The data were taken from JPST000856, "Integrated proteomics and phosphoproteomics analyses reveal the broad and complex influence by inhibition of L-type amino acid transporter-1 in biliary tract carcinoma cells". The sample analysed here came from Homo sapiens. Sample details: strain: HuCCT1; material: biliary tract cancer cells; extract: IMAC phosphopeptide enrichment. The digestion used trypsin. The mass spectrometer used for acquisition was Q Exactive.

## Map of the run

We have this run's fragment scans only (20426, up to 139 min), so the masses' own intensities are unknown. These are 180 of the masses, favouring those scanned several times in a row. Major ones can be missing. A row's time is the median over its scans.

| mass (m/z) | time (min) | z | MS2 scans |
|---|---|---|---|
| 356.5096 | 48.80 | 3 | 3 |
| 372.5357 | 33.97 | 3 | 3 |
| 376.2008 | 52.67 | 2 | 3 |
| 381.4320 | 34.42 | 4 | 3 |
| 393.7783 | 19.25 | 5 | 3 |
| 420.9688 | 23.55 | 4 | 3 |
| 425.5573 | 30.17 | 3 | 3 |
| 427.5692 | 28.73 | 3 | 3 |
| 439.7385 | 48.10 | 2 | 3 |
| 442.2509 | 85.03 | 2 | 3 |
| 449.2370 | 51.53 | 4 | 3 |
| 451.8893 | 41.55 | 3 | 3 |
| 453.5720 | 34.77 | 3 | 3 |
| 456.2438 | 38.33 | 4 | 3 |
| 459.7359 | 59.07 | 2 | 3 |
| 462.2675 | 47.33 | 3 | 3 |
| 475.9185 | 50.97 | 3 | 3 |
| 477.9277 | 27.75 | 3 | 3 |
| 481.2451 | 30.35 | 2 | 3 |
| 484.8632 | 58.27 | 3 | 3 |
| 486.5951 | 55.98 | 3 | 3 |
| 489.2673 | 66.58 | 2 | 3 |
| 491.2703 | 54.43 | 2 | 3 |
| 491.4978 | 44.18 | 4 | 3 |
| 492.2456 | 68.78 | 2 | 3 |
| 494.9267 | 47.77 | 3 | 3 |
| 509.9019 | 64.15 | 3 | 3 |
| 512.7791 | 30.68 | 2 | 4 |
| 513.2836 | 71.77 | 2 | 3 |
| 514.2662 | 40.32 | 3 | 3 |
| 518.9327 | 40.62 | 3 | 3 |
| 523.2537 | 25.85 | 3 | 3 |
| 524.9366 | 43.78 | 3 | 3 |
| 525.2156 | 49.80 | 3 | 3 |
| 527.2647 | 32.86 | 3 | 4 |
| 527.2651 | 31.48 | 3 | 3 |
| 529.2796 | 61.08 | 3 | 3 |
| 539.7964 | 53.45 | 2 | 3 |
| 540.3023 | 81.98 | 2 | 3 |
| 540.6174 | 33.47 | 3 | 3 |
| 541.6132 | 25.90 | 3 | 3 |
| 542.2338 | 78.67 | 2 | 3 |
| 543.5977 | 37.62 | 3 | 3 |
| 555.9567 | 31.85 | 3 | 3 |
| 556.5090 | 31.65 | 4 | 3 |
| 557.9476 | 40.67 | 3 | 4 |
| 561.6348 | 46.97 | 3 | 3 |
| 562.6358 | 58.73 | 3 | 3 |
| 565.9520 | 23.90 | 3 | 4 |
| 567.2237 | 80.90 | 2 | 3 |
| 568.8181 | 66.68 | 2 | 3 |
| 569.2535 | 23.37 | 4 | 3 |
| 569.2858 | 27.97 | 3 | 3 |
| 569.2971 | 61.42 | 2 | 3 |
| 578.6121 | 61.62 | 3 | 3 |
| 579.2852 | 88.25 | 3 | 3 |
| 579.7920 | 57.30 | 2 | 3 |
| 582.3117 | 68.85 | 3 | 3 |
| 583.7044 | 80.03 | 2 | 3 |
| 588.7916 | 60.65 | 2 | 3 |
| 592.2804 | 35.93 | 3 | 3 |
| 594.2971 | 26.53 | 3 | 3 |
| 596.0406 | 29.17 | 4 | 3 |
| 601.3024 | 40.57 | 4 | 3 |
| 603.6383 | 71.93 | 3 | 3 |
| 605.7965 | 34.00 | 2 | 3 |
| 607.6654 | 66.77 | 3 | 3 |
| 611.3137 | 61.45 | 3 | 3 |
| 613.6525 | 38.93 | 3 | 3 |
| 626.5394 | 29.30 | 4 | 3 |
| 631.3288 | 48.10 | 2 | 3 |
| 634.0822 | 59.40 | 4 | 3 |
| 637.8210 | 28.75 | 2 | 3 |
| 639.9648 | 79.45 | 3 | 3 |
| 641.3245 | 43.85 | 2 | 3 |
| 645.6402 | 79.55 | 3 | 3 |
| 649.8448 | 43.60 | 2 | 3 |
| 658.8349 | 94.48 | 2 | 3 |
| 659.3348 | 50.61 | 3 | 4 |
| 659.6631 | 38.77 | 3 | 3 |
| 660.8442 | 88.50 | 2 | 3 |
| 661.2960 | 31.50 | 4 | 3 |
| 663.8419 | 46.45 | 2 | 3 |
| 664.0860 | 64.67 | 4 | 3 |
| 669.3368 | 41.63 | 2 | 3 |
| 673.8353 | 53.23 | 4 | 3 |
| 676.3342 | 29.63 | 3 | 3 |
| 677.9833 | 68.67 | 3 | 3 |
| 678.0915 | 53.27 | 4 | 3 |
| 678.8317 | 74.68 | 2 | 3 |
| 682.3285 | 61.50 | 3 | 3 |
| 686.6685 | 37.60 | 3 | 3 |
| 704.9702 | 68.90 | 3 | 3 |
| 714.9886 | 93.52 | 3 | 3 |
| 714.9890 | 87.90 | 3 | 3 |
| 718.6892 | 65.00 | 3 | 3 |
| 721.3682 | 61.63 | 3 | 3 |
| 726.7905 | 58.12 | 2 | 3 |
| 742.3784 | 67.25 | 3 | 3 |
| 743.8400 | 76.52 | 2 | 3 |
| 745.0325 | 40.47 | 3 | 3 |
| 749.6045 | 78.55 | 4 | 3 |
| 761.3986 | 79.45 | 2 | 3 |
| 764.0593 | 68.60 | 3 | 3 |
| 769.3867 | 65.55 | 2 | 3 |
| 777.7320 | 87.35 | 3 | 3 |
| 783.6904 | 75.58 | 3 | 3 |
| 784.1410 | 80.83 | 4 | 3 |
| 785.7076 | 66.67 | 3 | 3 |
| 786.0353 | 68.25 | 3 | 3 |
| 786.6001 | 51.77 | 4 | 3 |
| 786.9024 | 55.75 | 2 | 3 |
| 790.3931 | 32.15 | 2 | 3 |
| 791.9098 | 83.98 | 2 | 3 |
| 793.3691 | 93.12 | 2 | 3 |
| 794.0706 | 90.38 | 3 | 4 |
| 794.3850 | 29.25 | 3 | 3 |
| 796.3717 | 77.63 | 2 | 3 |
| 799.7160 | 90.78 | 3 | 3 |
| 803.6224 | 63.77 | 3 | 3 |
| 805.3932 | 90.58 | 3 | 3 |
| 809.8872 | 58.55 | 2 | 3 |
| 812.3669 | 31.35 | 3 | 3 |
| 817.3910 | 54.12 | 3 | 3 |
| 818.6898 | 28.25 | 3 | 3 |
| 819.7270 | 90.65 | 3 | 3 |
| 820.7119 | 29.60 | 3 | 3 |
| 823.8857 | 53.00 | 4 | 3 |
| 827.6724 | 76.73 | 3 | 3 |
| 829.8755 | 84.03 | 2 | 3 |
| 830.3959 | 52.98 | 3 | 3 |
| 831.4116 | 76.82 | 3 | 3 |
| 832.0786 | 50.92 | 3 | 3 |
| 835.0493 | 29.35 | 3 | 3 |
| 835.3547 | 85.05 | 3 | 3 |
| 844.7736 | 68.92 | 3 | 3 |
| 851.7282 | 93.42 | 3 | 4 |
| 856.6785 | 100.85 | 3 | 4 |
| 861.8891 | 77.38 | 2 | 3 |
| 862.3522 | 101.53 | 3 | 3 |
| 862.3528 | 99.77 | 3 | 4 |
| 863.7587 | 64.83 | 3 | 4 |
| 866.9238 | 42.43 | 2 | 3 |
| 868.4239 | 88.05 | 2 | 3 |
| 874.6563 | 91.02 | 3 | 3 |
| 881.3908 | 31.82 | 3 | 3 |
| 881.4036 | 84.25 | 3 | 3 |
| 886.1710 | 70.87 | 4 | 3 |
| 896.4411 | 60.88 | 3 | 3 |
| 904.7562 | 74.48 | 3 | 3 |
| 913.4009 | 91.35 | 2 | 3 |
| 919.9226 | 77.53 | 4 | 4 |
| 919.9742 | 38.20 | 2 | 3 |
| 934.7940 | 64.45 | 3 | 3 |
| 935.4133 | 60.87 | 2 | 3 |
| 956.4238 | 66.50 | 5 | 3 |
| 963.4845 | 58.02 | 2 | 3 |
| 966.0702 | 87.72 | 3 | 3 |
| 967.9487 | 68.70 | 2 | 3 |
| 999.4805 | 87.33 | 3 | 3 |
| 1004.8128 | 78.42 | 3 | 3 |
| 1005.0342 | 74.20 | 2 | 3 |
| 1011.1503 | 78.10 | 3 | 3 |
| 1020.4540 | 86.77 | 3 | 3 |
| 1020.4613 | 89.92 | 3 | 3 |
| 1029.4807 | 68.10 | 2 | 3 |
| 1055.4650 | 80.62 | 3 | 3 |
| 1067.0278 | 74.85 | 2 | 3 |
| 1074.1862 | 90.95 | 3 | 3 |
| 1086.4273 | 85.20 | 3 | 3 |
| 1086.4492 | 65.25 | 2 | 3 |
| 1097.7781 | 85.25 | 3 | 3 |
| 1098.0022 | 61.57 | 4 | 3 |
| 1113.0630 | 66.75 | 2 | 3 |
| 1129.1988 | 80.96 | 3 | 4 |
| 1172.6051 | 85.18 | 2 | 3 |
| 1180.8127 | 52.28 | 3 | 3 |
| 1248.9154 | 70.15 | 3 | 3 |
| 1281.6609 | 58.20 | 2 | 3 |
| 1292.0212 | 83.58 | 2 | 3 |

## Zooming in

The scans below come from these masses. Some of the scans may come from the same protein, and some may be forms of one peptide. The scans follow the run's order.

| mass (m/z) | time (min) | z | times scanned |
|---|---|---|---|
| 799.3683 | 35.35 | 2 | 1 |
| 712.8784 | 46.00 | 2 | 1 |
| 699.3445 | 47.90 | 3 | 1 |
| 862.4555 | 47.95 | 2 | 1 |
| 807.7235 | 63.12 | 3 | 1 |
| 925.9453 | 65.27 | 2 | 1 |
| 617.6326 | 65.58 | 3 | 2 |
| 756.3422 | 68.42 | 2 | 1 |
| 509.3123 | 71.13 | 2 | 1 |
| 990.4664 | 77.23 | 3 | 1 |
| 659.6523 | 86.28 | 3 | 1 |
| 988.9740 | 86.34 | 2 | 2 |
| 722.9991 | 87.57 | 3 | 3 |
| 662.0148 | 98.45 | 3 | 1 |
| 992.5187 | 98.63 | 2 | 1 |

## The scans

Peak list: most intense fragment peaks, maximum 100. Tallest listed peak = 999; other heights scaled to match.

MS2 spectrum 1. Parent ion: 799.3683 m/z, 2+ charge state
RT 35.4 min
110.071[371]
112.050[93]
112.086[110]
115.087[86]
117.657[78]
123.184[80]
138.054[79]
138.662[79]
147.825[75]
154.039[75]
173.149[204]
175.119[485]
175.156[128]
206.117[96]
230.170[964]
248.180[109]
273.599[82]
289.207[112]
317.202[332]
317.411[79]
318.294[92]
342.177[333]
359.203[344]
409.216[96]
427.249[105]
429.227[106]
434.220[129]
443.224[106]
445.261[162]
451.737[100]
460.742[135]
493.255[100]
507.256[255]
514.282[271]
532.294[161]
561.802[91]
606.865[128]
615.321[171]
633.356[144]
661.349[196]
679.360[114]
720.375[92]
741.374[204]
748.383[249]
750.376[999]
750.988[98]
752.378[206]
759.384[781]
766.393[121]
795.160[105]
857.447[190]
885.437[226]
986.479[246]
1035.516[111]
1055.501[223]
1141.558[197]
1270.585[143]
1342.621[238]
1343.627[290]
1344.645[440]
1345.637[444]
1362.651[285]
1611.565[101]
Peak annotations: 110.071: imm. H | 112.086: imm. R-NH3 | 175.119: y1 | 230.170: cleaved tag | 289.207: a1 | 317.202: b1 | 342.177: y3-NH3 | 359.203: y3 | 427.249: b2-H2O | 443.224: b6-H3PO4 2+ | 445.261: b2 | 507.256: b7-H3PO4 2+ | 514.282: b3-H2O | 532.294: b3 | 615.321: y5 | 661.349: b4-H2O | 679.360: b4 | 748.383: b5-H3PO4 | 750.376: precursor-H3PO4 2+ | 752.378: y6 | 885.437: b6-H3PO4 | 1055.501: y9-H3PO4 | 1141.558: b8-H3PO4
Candidates: {"[TMT6plex]-SQSFS[Phospho]HQQPSR": "fairly confident", "[TMT6plex]-SQS[Phospho]FSHQQPSR": "doubtful"}

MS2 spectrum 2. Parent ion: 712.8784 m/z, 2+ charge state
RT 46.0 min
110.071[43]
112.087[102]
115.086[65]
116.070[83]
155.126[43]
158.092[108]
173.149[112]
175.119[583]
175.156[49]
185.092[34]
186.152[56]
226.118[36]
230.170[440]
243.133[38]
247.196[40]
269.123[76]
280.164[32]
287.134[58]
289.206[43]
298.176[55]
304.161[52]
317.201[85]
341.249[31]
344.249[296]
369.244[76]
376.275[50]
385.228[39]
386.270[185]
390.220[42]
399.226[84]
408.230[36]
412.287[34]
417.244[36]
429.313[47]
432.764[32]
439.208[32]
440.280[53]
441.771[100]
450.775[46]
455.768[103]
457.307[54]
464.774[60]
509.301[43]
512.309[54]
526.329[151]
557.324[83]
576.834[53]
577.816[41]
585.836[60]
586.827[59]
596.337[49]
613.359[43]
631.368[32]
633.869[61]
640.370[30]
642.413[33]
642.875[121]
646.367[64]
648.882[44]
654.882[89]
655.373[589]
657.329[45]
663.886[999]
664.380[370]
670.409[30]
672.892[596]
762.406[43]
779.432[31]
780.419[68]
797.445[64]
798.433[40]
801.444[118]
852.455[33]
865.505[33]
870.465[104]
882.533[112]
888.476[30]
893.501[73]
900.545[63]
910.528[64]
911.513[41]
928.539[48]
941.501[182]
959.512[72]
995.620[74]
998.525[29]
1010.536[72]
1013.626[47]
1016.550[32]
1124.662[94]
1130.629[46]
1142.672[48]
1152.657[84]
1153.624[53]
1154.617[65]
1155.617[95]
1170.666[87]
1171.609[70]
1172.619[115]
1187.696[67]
Peak annotations: 112.087: imm. R-NH3 | 158.092: y1-NH3 | 175.119: y1 | 230.170: cleaved tag | 280.164: internal PSL-H2O | 287.134: y2-NH3 | 298.176: internal PSL | 304.161: y2 | 386.270: b1 | 399.226: b6-H3PO4 2+ | 417.244: y3 | 429.313: a2 | 439.208: b6-H2O 2+ | 440.280: b2-NH3 | 455.768: b7-H3PO4 2+ | 457.307: b2 | 526.329: b3-H3PO4 | 576.834: b9-H3PO4 2+ | 613.359: b4-H3PO4 | 663.886: precursor-H3PO4 2+ | 797.445: b6-H3PO4 | 801.444: y7 | 870.465: y8-H3PO4 | 910.528: b7-H3PO4 | 941.501: y9-H3PO4 | 1152.657: b9-H3PO4
Candidates: {"[TMT6plex]-RAS[Phospho]SPSLIER": "leaning", "[TMT6plex]-RASSPS[Phospho]LIER": "doubtful"}

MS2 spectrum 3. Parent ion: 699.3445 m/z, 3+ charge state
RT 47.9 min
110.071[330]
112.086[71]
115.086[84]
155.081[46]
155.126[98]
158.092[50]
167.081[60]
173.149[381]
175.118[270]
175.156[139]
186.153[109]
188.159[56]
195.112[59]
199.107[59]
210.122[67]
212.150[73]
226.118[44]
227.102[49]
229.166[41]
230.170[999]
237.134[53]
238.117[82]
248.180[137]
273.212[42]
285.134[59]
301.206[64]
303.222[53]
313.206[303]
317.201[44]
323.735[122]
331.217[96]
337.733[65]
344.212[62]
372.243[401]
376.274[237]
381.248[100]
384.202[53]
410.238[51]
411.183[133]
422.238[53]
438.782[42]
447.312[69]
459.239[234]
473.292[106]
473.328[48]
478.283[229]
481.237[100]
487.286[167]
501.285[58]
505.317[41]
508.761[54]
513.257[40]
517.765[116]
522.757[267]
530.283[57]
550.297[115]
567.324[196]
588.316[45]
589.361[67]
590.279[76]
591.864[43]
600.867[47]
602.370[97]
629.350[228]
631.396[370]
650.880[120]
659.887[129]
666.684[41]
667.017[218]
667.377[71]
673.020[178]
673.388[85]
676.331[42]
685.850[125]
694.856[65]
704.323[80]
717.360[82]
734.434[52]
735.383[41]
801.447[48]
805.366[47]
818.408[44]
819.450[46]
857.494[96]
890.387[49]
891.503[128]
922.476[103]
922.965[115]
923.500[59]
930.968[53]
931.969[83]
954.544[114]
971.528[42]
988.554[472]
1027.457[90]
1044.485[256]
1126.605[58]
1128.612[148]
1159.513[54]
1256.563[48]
Peak annotations: 112.086: imm. R-NH3 | 230.170: cleaved tag | 344.212: b1 | 376.274: y1 | 447.312: y2 | 459.239: b2 | 481.237: b6 2+ | 522.757: b7-H3PO4 2+ | 590.279: b3 | 631.396: y4 | 666.684: precursor-H3PO4 3+ | 676.331: a4 | 704.323: b4 | 805.366: b5 | 857.494: y6 | 954.544: y7
Candidates: {"[TMT6plex]-NDMNTRT[Phospho]PPEPSAK[TMT6plex]": "confident"}

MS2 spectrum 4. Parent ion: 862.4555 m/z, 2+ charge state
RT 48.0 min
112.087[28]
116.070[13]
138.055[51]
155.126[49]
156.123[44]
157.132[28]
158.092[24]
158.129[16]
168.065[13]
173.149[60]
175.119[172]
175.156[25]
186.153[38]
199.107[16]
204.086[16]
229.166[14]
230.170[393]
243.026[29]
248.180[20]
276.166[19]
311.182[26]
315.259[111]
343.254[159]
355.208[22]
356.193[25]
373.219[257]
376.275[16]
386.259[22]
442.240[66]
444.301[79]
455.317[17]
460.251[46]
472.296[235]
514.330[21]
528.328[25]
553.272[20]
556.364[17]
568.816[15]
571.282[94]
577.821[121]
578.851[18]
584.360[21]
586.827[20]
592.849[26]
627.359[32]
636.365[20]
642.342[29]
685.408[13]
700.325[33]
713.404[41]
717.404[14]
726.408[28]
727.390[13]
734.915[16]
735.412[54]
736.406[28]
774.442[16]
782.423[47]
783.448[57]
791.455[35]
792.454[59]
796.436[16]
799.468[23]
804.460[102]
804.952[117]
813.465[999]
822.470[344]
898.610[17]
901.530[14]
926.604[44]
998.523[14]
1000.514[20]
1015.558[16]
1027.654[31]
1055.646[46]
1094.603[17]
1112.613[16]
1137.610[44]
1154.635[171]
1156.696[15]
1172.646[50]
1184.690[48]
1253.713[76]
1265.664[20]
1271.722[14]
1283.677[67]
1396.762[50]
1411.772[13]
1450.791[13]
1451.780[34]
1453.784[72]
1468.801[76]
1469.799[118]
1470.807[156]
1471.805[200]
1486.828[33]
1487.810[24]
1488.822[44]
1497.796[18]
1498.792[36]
Peak annotations: 112.087: imm. R-NH3 | 158.092: y1-NH3 | 175.119: y1 | 199.107: internal PT | 230.170: cleaved tag | 276.166: y2 | 315.259: a1 | 343.254: b1 | 355.208: y3-H2O | 356.193: y3-NH3 | 373.219: y3 | 442.240: y4-H3PO4 | 444.301: a2 | 455.317: internal PK[TMT6plex] | 472.296: b2 | 528.328: b5 2+ | 571.282: y5-H3PO4 | 577.821: y8-H3PO4 2+ | 584.360: internal EPK[TMT6plex] | 592.849: b6 2+ | 627.359: b7-H3PO4 2+ | 642.342: y9-H3PO4 2+ | 700.325: y6-H3PO4 | 713.404: internal EPK[TMT6plex]E | 726.408: b9-H3PO4 2+ | 813.465: precursor-H3PO4 2+ | 898.610: a4 | 926.604: b4 | 1027.654: a5 | 1055.646: b5 | 1154.635: y8-H3PO4 | 1156.696: a6 | 1184.690: b6 | 1253.713: b7-H3PO4 | 1283.677: y9-H3PO4
Candidates: {"[TMT6plex]-LEPK[TMT6plex]EES[Phospho]PTR": "confident"}

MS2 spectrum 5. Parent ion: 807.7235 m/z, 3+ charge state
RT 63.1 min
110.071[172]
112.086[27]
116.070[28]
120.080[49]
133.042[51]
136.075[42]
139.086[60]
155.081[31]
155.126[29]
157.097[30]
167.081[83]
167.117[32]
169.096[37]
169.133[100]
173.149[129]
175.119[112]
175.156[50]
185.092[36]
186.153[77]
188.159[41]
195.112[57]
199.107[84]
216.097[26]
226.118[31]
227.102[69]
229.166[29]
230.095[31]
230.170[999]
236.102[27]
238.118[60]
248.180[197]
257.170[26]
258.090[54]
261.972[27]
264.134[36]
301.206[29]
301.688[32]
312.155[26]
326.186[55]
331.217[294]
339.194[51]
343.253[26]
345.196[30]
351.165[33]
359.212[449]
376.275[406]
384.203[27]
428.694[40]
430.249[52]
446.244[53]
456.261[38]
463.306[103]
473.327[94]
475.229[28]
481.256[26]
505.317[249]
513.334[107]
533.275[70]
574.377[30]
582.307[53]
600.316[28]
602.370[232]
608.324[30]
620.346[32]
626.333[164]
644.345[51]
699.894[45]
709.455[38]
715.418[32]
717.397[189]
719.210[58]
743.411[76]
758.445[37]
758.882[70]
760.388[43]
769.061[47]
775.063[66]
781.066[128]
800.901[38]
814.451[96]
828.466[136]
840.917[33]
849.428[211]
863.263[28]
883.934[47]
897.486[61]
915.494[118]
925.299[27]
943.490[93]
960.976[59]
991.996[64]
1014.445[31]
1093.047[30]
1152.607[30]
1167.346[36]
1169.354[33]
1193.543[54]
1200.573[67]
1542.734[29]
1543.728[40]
Peak annotations: 112.086: imm. R-NH3 | 120.080: imm. F | 133.042: imm. C(cam) | 230.170: cleaved tag | 331.217: a1 | 359.212: b1 | 376.275: y1 | 456.261: b2 | 505.317: y2 | 620.346: y3 | 626.333: b4-H3PO4 | 717.397: y4 | 775.063: precursor-H3PO4 3+ | 800.901: y11 2+ | 840.917: y12-NH3 2+ | 849.428: y12 2+ | 883.934: y13-H3PO4 2+ | 943.490: y6 | 1014.445: b15-H2O 2+ | 1200.573: y8
Candidates: {"[TMT6plex]-EPTS[Phospho]PPFRPC[Carbamidomethyl]PEPDEK[TMT6plex]": "fairly confident"}

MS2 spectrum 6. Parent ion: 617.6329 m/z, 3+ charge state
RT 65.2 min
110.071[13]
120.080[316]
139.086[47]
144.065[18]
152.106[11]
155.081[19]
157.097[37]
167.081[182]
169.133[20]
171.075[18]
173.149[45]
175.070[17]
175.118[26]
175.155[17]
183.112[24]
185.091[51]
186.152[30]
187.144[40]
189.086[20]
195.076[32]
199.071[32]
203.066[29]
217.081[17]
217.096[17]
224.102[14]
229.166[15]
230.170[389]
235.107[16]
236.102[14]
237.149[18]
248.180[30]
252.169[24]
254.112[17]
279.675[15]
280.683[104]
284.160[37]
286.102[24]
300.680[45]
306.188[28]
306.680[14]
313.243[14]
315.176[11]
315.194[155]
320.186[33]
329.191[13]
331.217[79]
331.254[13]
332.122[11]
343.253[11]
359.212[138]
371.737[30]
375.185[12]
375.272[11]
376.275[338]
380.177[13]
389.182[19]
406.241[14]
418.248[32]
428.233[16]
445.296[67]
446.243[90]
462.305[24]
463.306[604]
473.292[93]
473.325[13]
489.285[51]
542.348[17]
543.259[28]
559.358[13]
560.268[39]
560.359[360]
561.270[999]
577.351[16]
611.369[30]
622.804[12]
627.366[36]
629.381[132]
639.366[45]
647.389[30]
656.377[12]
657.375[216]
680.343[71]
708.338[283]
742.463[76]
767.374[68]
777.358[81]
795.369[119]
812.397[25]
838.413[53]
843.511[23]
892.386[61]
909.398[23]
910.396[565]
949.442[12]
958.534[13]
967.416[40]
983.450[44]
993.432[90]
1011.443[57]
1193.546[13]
Peak annotations: 120.080: imm. F | 157.097: internal PS-CO | 167.081: internal PS-H2O | 175.070: internal SD-CO | 185.091: internal PS | 189.086: internal DT-CO | 199.071: internal DT-H2O | 203.066: internal SD | 217.081: internal DT | 217.096: internal FS-H2O | 230.170: cleaved tag | 235.107: internal FS | 280.683: y3 2+ | 315.194: y4-H3PO4 2+ | 331.217: a1 | 359.212: b1 | 371.737: y5-H3PO4 2+ | 376.275: y1 | 418.248: a2 | 428.233: b2-H2O | 445.296: y2-H2O | 446.243: b2 | 463.306: y2 | 542.348: y3-H2O | 543.259: b3-H2O | 560.359: y3 | 561.270: b3 | 629.381: y4-H3PO4 | 680.343: a4 | 708.338: b4 | 742.463: y5-H3PO4 | 767.374: a5 | 777.358: b5-H2O | 795.369: b5 | 843.511: y6-H3PO4 | 892.386: b6-H2O | 910.396: b6 | 958.534: y7-H3PO4 | 983.450: a7 | 993.432: b7-H2O | 1011.443: b7 | 1193.546: b9-H3PO4
Candidates: {"[TMT6plex]-ESDFSDTLS[Phospho]PSK[TMT6plex]": "confident"}

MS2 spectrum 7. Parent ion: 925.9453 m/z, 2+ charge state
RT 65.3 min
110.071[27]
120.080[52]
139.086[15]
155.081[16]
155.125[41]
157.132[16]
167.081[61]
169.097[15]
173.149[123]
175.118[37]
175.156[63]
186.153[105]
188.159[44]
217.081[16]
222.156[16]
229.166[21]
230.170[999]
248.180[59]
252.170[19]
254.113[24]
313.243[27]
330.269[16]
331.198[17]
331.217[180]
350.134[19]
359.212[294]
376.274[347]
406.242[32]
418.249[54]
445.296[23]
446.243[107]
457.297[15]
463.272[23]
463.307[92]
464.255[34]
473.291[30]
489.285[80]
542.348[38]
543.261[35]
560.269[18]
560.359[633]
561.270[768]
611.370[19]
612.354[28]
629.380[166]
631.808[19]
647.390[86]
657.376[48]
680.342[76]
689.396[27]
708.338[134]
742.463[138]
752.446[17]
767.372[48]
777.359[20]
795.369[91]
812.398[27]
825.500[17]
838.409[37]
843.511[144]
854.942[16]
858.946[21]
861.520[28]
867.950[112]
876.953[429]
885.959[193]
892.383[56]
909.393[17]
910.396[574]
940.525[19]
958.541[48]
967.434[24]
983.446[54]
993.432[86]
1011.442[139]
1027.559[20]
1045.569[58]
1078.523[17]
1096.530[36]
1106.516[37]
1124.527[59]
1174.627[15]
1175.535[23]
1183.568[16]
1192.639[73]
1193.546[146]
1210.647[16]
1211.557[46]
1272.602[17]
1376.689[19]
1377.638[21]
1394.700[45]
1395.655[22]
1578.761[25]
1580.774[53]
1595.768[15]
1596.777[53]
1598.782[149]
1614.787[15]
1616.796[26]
The same neutral mass as scan 6, in a different charge state and at about the same time. The peaks in common include scan 6's b3, b4, b5, b6, b7, y1, y2 and y3.
Peak annotations: 120.080: imm. F | 217.081: internal DT | 230.170: cleaved tag | 331.217: a1 | 350.134: internal SDF | 359.212: b1 | 376.274: y1 | 418.249: a2 | 445.296: y2-H2O | 446.243: b2 | 463.307: y2 | 542.348: y3-H2O | 543.261: b3-H2O | 560.359: y3 | 561.270: b3 | 629.380: y4-H3PO4 | 680.342: a4 | 708.338: b4 | 742.463: y5-H3PO4 | 767.372: a5 | 777.359: b5-H2O | 795.369: b5 | 843.511: y6-H3PO4 | 876.953: precursor-H3PO4 2+ | 892.383: b6-H2O | 910.396: b6 | 958.541: y7-H3PO4 | 983.446: a7 | 993.432: b7-H2O | 1011.442: b7 | 1045.569: y8-H3PO4 | 1096.530: a8 | 1106.516: b8-H2O | 1124.527: b8 | 1192.639: y9-H3PO4 | 1193.546: b9-H3PO4 | 1272.602: y9-H2O | 1377.638: b11-H3PO4 | 1394.700: y11-H3PO4
Candidates: {"[TMT6plex]-ESDFSDTLS[Phospho]PSK[TMT6plex]": "confident"}

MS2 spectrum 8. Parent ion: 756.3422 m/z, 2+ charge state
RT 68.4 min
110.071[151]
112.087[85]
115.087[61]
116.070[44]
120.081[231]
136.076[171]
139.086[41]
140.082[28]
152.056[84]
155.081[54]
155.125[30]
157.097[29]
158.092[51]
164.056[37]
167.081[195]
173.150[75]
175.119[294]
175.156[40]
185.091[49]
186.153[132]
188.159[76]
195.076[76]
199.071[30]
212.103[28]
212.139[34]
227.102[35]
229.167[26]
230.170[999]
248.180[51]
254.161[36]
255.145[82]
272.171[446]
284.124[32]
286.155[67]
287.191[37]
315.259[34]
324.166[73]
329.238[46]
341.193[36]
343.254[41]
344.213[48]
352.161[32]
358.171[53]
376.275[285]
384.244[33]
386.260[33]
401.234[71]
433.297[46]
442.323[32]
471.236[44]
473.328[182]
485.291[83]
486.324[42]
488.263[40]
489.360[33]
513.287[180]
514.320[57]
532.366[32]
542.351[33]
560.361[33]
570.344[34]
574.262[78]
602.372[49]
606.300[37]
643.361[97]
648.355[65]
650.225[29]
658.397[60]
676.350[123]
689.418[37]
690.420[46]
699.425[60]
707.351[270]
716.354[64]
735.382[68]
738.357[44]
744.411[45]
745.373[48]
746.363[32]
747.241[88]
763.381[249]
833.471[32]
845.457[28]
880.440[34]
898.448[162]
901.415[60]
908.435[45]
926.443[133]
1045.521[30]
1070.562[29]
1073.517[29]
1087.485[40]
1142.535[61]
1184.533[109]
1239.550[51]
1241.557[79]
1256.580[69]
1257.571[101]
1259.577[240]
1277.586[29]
Peak annotations: 112.087: imm. R-NH3 | 120.081: imm. F | 136.076: imm. Y | 158.092: y1-NH3 | 175.119: y1 | 230.170: cleaved tag | 254.161: y2-H2O | 255.145: y2-NH3 | 272.171: y2 | 341.193: y3-H3PO4 | 384.244: b2 | 485.291: a3 | 488.263: y4-H3PO4 | 513.287: b3 | 648.355: a4 | 676.350: b4 | 707.351: precursor-H3PO4 2+ | 735.382: a5 | 738.357: y6-H3PO4 | 745.373: b5-H2O | 763.381: b5 | 898.448: a6 | 901.415: y7-H3PO4 | 908.435: b6-H2O | 926.443: b6 | 1045.521: a7 | 1073.517: b7 | 1087.485: y9-H3PO4 | 1142.535: b8-H3PO4
Candidates: {"[TMT6plex]-PGEYSYFS[Phospho]PR": "confident"}

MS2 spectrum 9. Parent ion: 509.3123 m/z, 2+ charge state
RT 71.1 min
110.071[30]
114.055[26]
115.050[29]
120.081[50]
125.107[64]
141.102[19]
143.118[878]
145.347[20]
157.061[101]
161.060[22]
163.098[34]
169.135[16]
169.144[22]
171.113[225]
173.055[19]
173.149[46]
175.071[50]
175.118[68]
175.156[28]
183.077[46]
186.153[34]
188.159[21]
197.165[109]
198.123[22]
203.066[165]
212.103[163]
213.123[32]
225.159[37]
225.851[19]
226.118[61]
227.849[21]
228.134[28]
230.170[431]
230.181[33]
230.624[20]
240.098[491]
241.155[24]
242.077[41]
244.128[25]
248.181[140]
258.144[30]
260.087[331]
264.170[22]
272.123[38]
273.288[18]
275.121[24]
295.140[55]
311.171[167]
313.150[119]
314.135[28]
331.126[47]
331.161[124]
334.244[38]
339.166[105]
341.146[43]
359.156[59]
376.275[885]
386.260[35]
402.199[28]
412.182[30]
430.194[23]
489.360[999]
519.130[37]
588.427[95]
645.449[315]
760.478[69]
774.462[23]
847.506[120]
Peak annotations: none
Candidates: no reliable match

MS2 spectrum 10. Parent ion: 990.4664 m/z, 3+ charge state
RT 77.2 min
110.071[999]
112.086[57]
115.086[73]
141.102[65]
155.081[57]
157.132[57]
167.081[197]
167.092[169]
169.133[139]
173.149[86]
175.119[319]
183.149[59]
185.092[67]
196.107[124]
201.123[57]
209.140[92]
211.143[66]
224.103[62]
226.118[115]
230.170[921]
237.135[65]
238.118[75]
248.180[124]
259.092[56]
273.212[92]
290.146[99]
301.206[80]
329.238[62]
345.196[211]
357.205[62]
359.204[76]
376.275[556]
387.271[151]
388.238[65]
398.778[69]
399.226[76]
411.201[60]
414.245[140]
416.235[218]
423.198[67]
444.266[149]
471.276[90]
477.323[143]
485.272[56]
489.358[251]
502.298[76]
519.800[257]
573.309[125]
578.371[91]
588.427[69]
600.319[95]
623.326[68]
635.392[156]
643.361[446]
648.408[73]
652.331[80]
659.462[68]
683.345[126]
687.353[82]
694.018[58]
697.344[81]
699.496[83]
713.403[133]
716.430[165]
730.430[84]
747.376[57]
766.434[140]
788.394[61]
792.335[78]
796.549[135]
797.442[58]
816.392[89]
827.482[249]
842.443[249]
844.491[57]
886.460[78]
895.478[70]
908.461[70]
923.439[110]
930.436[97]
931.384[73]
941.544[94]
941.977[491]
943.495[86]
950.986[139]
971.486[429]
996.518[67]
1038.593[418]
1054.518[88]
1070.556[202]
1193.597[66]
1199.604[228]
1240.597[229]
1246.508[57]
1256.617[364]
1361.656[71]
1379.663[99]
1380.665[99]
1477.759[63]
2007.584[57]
Peak annotations: 110.071: imm. H | 230.170: cleaved tag | 345.196: b1 | 376.275: y1 | 388.238: a2 | 416.235: b2 | 423.198: internal VEGH | 477.323: y2 | 578.371: y3 | 600.319: b4 | 635.392: y4 | 697.344: b11 2+ | 713.403: b5 | 766.434: y5 | 842.443: b6 | 895.478: y6 | 943.495: a7 | 971.486: b7 | 996.518: y7 | 1070.556: b8 | 1193.597: y10-H3PO4 | 1199.604: b9 | 1256.617: b10 | 1379.663: y12-H3PO4 | 1380.665: y12-H3PO4 isotope
Candidates: {"[TMT6plex]-DAPSLEEVEGHVADGS[Phospho]ATEMGTTK[TMT6plex]": "fairly confident", "[TMT6plex]-DAPSLEEVEGHVADGSAT[Phospho]EMGTTK[TMT6plex]": "doubtful"}

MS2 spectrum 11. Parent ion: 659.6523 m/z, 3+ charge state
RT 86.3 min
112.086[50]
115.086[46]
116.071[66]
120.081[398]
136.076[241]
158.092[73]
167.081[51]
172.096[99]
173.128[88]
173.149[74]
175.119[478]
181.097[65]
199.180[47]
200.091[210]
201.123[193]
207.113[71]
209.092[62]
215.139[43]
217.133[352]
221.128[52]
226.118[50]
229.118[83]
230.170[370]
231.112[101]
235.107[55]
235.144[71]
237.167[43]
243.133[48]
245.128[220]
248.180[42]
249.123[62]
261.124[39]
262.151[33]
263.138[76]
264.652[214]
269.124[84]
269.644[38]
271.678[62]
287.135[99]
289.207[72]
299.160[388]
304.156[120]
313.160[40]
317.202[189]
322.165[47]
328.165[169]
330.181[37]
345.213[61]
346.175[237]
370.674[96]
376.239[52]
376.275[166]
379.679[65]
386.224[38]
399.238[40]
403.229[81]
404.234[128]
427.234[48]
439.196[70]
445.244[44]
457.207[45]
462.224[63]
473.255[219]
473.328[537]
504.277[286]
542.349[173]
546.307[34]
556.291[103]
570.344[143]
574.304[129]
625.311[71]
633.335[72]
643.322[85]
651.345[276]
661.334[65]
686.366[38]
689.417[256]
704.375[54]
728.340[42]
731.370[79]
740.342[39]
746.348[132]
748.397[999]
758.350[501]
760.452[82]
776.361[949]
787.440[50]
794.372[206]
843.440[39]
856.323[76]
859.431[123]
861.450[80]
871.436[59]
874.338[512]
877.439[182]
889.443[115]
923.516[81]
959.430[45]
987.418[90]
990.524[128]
Peak annotations: 112.086: imm. R-NH3 | 120.081: imm. F | 158.092: y1-NH3 | 173.128: internal TV-CO | 175.119: y1 | 201.123: internal TV | 215.139: internal LE-CO | 217.133: internal PF-CO | 221.128: internal FT-CO | 229.118: internal DI | 230.170: cleaved tag | 231.112: internal FT-H2O | 243.133: internal LE | 245.128: internal PF | 249.123: internal FT | 287.135: y2-NH3 | 289.207: a1 | 317.202: b1 | 328.165: internal PFT-H2O | 346.175: internal PFT | 376.239: a2 | 386.224: b2-H2O | 403.229: y3 | 404.234: b2 | 445.244: internal PFTV | 473.255: b3-H3PO4 | 504.277: y4 | 574.304: b4-H3PO4 | 633.335: y5-H2O | 651.345: y5 | 661.334: b5-H3PO4 | 731.370: y6-NH3 | 748.397: y6 | 776.361: b6-H3PO4 | 856.323: b6-H2O | 859.431: y7-H2O | 874.338: b6 | 877.439: y7 | 889.443: b7-H3PO4 | 959.430: a7 | 987.418: b7 | 990.524: y8
Candidates: {"[TMT6plex]-SSS[Phospho]TSDILEPFTVER": "leaning", "[TMT6plex]-SSST[Phospho]SDILEPFTVER": "doubtful", "[TMT6plex]-SSSTS[Phospho]DILEPFTVER": "doubtful"}

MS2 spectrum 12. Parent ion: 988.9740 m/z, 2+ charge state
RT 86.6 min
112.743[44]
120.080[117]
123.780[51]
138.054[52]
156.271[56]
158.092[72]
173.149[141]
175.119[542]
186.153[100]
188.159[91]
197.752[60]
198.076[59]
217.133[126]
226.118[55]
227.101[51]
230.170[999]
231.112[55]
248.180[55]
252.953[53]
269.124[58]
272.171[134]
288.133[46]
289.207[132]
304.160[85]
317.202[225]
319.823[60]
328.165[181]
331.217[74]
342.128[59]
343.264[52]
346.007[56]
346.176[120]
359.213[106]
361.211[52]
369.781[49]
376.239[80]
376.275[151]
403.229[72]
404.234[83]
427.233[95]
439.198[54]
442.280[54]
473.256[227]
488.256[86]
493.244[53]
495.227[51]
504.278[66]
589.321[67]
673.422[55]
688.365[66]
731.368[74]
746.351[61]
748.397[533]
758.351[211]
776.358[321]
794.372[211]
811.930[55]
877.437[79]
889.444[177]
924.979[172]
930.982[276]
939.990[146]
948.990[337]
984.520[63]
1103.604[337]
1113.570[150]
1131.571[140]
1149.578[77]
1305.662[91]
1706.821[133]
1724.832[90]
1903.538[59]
Peak annotations: 120.080: imm. F | 158.092: y1-NH3 | 175.119: y1 | 230.170: cleaved tag | 289.207: a1 | 304.160: y2 | 317.202: b1 | 328.165: internal PFT-H2O | 346.176: internal PFT | 376.239: a2 | 403.229: y3 | 404.234: b2 | 473.256: b3-H3PO4 | 504.278: y4 | 731.368: y6-NH3 | 748.397: y6 | 776.358: b6-H3PO4 | 877.437: y7 | 889.444: b7-H3PO4 | 939.990: precursor-H3PO4 2+ | 1103.604: y9 | 1131.571: b9-H3PO4 | 1305.662: y11
Candidates: {"[TMT6plex]-SSS[Phospho]TSDILEPFTVER": "leaning", "[TMT6plex]-SSST[Phospho]SDILEPFTVER": "doubtful"}

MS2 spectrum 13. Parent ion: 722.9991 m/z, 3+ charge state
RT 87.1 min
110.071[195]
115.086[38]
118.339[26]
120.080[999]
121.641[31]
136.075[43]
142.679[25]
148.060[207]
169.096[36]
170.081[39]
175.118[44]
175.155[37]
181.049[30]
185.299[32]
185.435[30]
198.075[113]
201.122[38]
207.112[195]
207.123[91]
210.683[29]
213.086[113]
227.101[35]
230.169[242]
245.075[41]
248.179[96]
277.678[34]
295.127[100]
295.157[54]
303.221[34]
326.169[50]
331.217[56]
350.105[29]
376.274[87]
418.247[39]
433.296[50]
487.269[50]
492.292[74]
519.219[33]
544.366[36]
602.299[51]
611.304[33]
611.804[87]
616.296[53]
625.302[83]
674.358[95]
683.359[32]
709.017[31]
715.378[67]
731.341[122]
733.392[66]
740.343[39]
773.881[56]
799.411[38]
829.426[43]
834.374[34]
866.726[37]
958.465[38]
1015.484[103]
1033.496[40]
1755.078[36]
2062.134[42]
Peak annotations: 110.071: imm. H | 120.080: imm. F | 148.060: y1 | 201.122: internal LS | 213.086: internal PD | 230.169: cleaved tag | 295.127: y2 | 303.221: a1 | 326.169: internal PDL | 331.217: b1 | 418.247: b2 | 487.269: b3-H3PO4 | 625.302: b10-H3PO4 2+ | 715.378: b5-H3PO4 | 731.341: b12-H3PO4 2+ | 829.426: b6-H3PO4 | 958.465: b7-H3PO4 | 1015.484: b8-H3PO4
Candidates: {"[TMT6plex]-TSS[Phospho]LDNEGPHPDLLSFE": "leaning", "[TMT6plex]-TSSLDNEGPHPDLLS[Phospho]FE": "doubtful"}

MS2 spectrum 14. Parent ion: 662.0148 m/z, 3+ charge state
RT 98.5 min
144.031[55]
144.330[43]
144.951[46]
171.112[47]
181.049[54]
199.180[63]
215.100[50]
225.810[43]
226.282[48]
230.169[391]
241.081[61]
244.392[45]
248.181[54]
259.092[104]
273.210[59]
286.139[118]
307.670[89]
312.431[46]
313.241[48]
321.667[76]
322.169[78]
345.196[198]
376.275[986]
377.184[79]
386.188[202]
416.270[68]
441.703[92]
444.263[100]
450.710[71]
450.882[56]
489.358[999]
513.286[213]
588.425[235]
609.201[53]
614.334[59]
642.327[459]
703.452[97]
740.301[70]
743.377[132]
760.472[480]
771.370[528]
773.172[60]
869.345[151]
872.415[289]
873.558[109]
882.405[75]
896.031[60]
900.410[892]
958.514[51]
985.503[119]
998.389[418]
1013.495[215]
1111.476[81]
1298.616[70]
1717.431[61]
Peak annotations: 171.112: internal LG | 215.100: internal DV | 230.169: cleaved tag | 241.081: internal EE-H2O | 259.092: internal EE | 286.139: internal LGD | 345.196: b1 | 376.275: y1 | 416.270: a2 | 444.263: b2 | 489.358: y2 | 513.286: b3-H3PO4 | 588.425: y3 | 642.327: b4-H3PO4 | 703.452: y4 | 740.301: b4 | 760.472: y5 | 771.370: b5-H3PO4 | 869.345: b5 | 873.558: y6 | 900.410: b6-H3PO4 | 998.389: b6 | 1013.495: b7-H3PO4 | 1111.476: b7 | 1298.616: b10-H3PO4
Candidates: {"[TMT6plex]-DVS[Phospho]EEELLGDVLK[TMT6plex]": "confident"}

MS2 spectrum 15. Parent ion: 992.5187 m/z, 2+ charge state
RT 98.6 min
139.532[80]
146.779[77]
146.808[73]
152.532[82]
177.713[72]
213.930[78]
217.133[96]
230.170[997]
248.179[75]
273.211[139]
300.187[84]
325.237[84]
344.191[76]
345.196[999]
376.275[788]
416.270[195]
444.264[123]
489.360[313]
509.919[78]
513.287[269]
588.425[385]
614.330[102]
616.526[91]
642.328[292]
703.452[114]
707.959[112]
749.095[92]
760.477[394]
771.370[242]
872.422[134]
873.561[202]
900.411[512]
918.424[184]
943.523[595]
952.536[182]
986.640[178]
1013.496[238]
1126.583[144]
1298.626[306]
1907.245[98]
The same neutral mass as scan 14, at another charge and at about the same time. Recurring here: scan 14's b1, b2, y1, y2, y3, y4, y5 and y6.
Peak annotations: 230.170: cleaved tag | 345.196: b1 | 376.275: y1 | 416.270: a2 | 444.264: b2 | 489.360: y2 | 513.287: b3-H3PO4 | 588.425: y3 | 642.328: b4-H3PO4 | 703.452: y4 | 760.477: y5 | 771.370: b5-H3PO4 | 873.561: y6 | 900.411: b6-H3PO4 | 943.523: precursor-H3PO4 2+ | 986.640: y7 | 1013.496: b7-H3PO4 | 1126.583: b8-H3PO4 | 1298.626: b10-H3PO4
Candidates: {"[TMT6plex]-DVS[Phospho]EEELLGDVLK[TMT6plex]": "confident"}

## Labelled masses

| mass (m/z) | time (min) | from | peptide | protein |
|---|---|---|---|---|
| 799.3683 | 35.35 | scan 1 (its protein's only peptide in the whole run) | [TMT6plex]-SQSFS[Phospho]HQQPSR (site uncertain) | TRAPPC14 (rests on one peptide) |
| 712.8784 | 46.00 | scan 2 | [TMT6plex]-RAS[Phospho]SPSLIER (site uncertain) | C1orf226 |
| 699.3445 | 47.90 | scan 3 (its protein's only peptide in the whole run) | [TMT6plex]-NDMNTRT[Phospho]PPEPSAK[TMT6plex] | PPRC1 (rests on one peptide) |
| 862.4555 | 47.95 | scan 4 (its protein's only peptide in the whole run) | [TMT6plex]-LEPK[TMT6plex]EES[Phospho]PTR | SIRT6 (rests on one peptide) |
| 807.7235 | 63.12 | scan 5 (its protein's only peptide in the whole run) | [TMT6plex]-EPTS[Phospho]PPFRPC[Carbamidomethyl]PEPDEK[TMT6plex] | SEMA4C (rests on one peptide) |
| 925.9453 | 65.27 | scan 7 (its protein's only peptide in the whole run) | [TMT6plex]-ESDFSDTLS[Phospho]PSK[TMT6plex] | SLMAP (rests on one peptide) |
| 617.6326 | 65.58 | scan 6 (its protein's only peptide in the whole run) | [TMT6plex]-ESDFSDTLS[Phospho]PSK[TMT6plex] | SLMAP (rests on one peptide) |
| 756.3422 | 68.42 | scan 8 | [TMT6plex]-PGEYSYFS[Phospho]PR | NCAPH |
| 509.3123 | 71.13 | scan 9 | unassigned | - |
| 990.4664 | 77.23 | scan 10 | [TMT6plex]-DAPSLEEVEGHVADGS[Phospho]ATEMGTTK[TMT6plex] (site uncertain) | NCAPH |
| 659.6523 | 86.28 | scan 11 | [TMT6plex]-SSS[Phospho]TSDILEPFTVER (site uncertain) | RALGAPA1 |
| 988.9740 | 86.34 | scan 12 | [TMT6plex]-SSS[Phospho]TSDILEPFTVER (site uncertain) | RALGAPA1 |
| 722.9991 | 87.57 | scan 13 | [TMT6plex]-TSS[Phospho]LDNEGPHPDLLSFE (site uncertain) | C1orf226 |
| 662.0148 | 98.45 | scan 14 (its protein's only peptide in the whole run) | [TMT6plex]-DVS[Phospho]EEELLGDVLK[TMT6plex] | EIF3B (rests on one peptide) |
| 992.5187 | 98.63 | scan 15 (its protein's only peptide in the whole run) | [TMT6plex]-DVS[Phospho]EEELLGDVLK[TMT6plex] | EIF3B (rests on one peptide) |

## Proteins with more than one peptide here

- Scans 2 and 13: 2 peptides of Uncharacterized protein C1orf226 (C1orf226, A1L170). These scans cover residues 220-229 and 256-272 of its 272 residues.
- Scans 8 and 10: 2 peptides of Condensin complex subunit 2 (NCAPH, Q15003). These scans cover residues 186-209 and 425-434 of its 741 residues.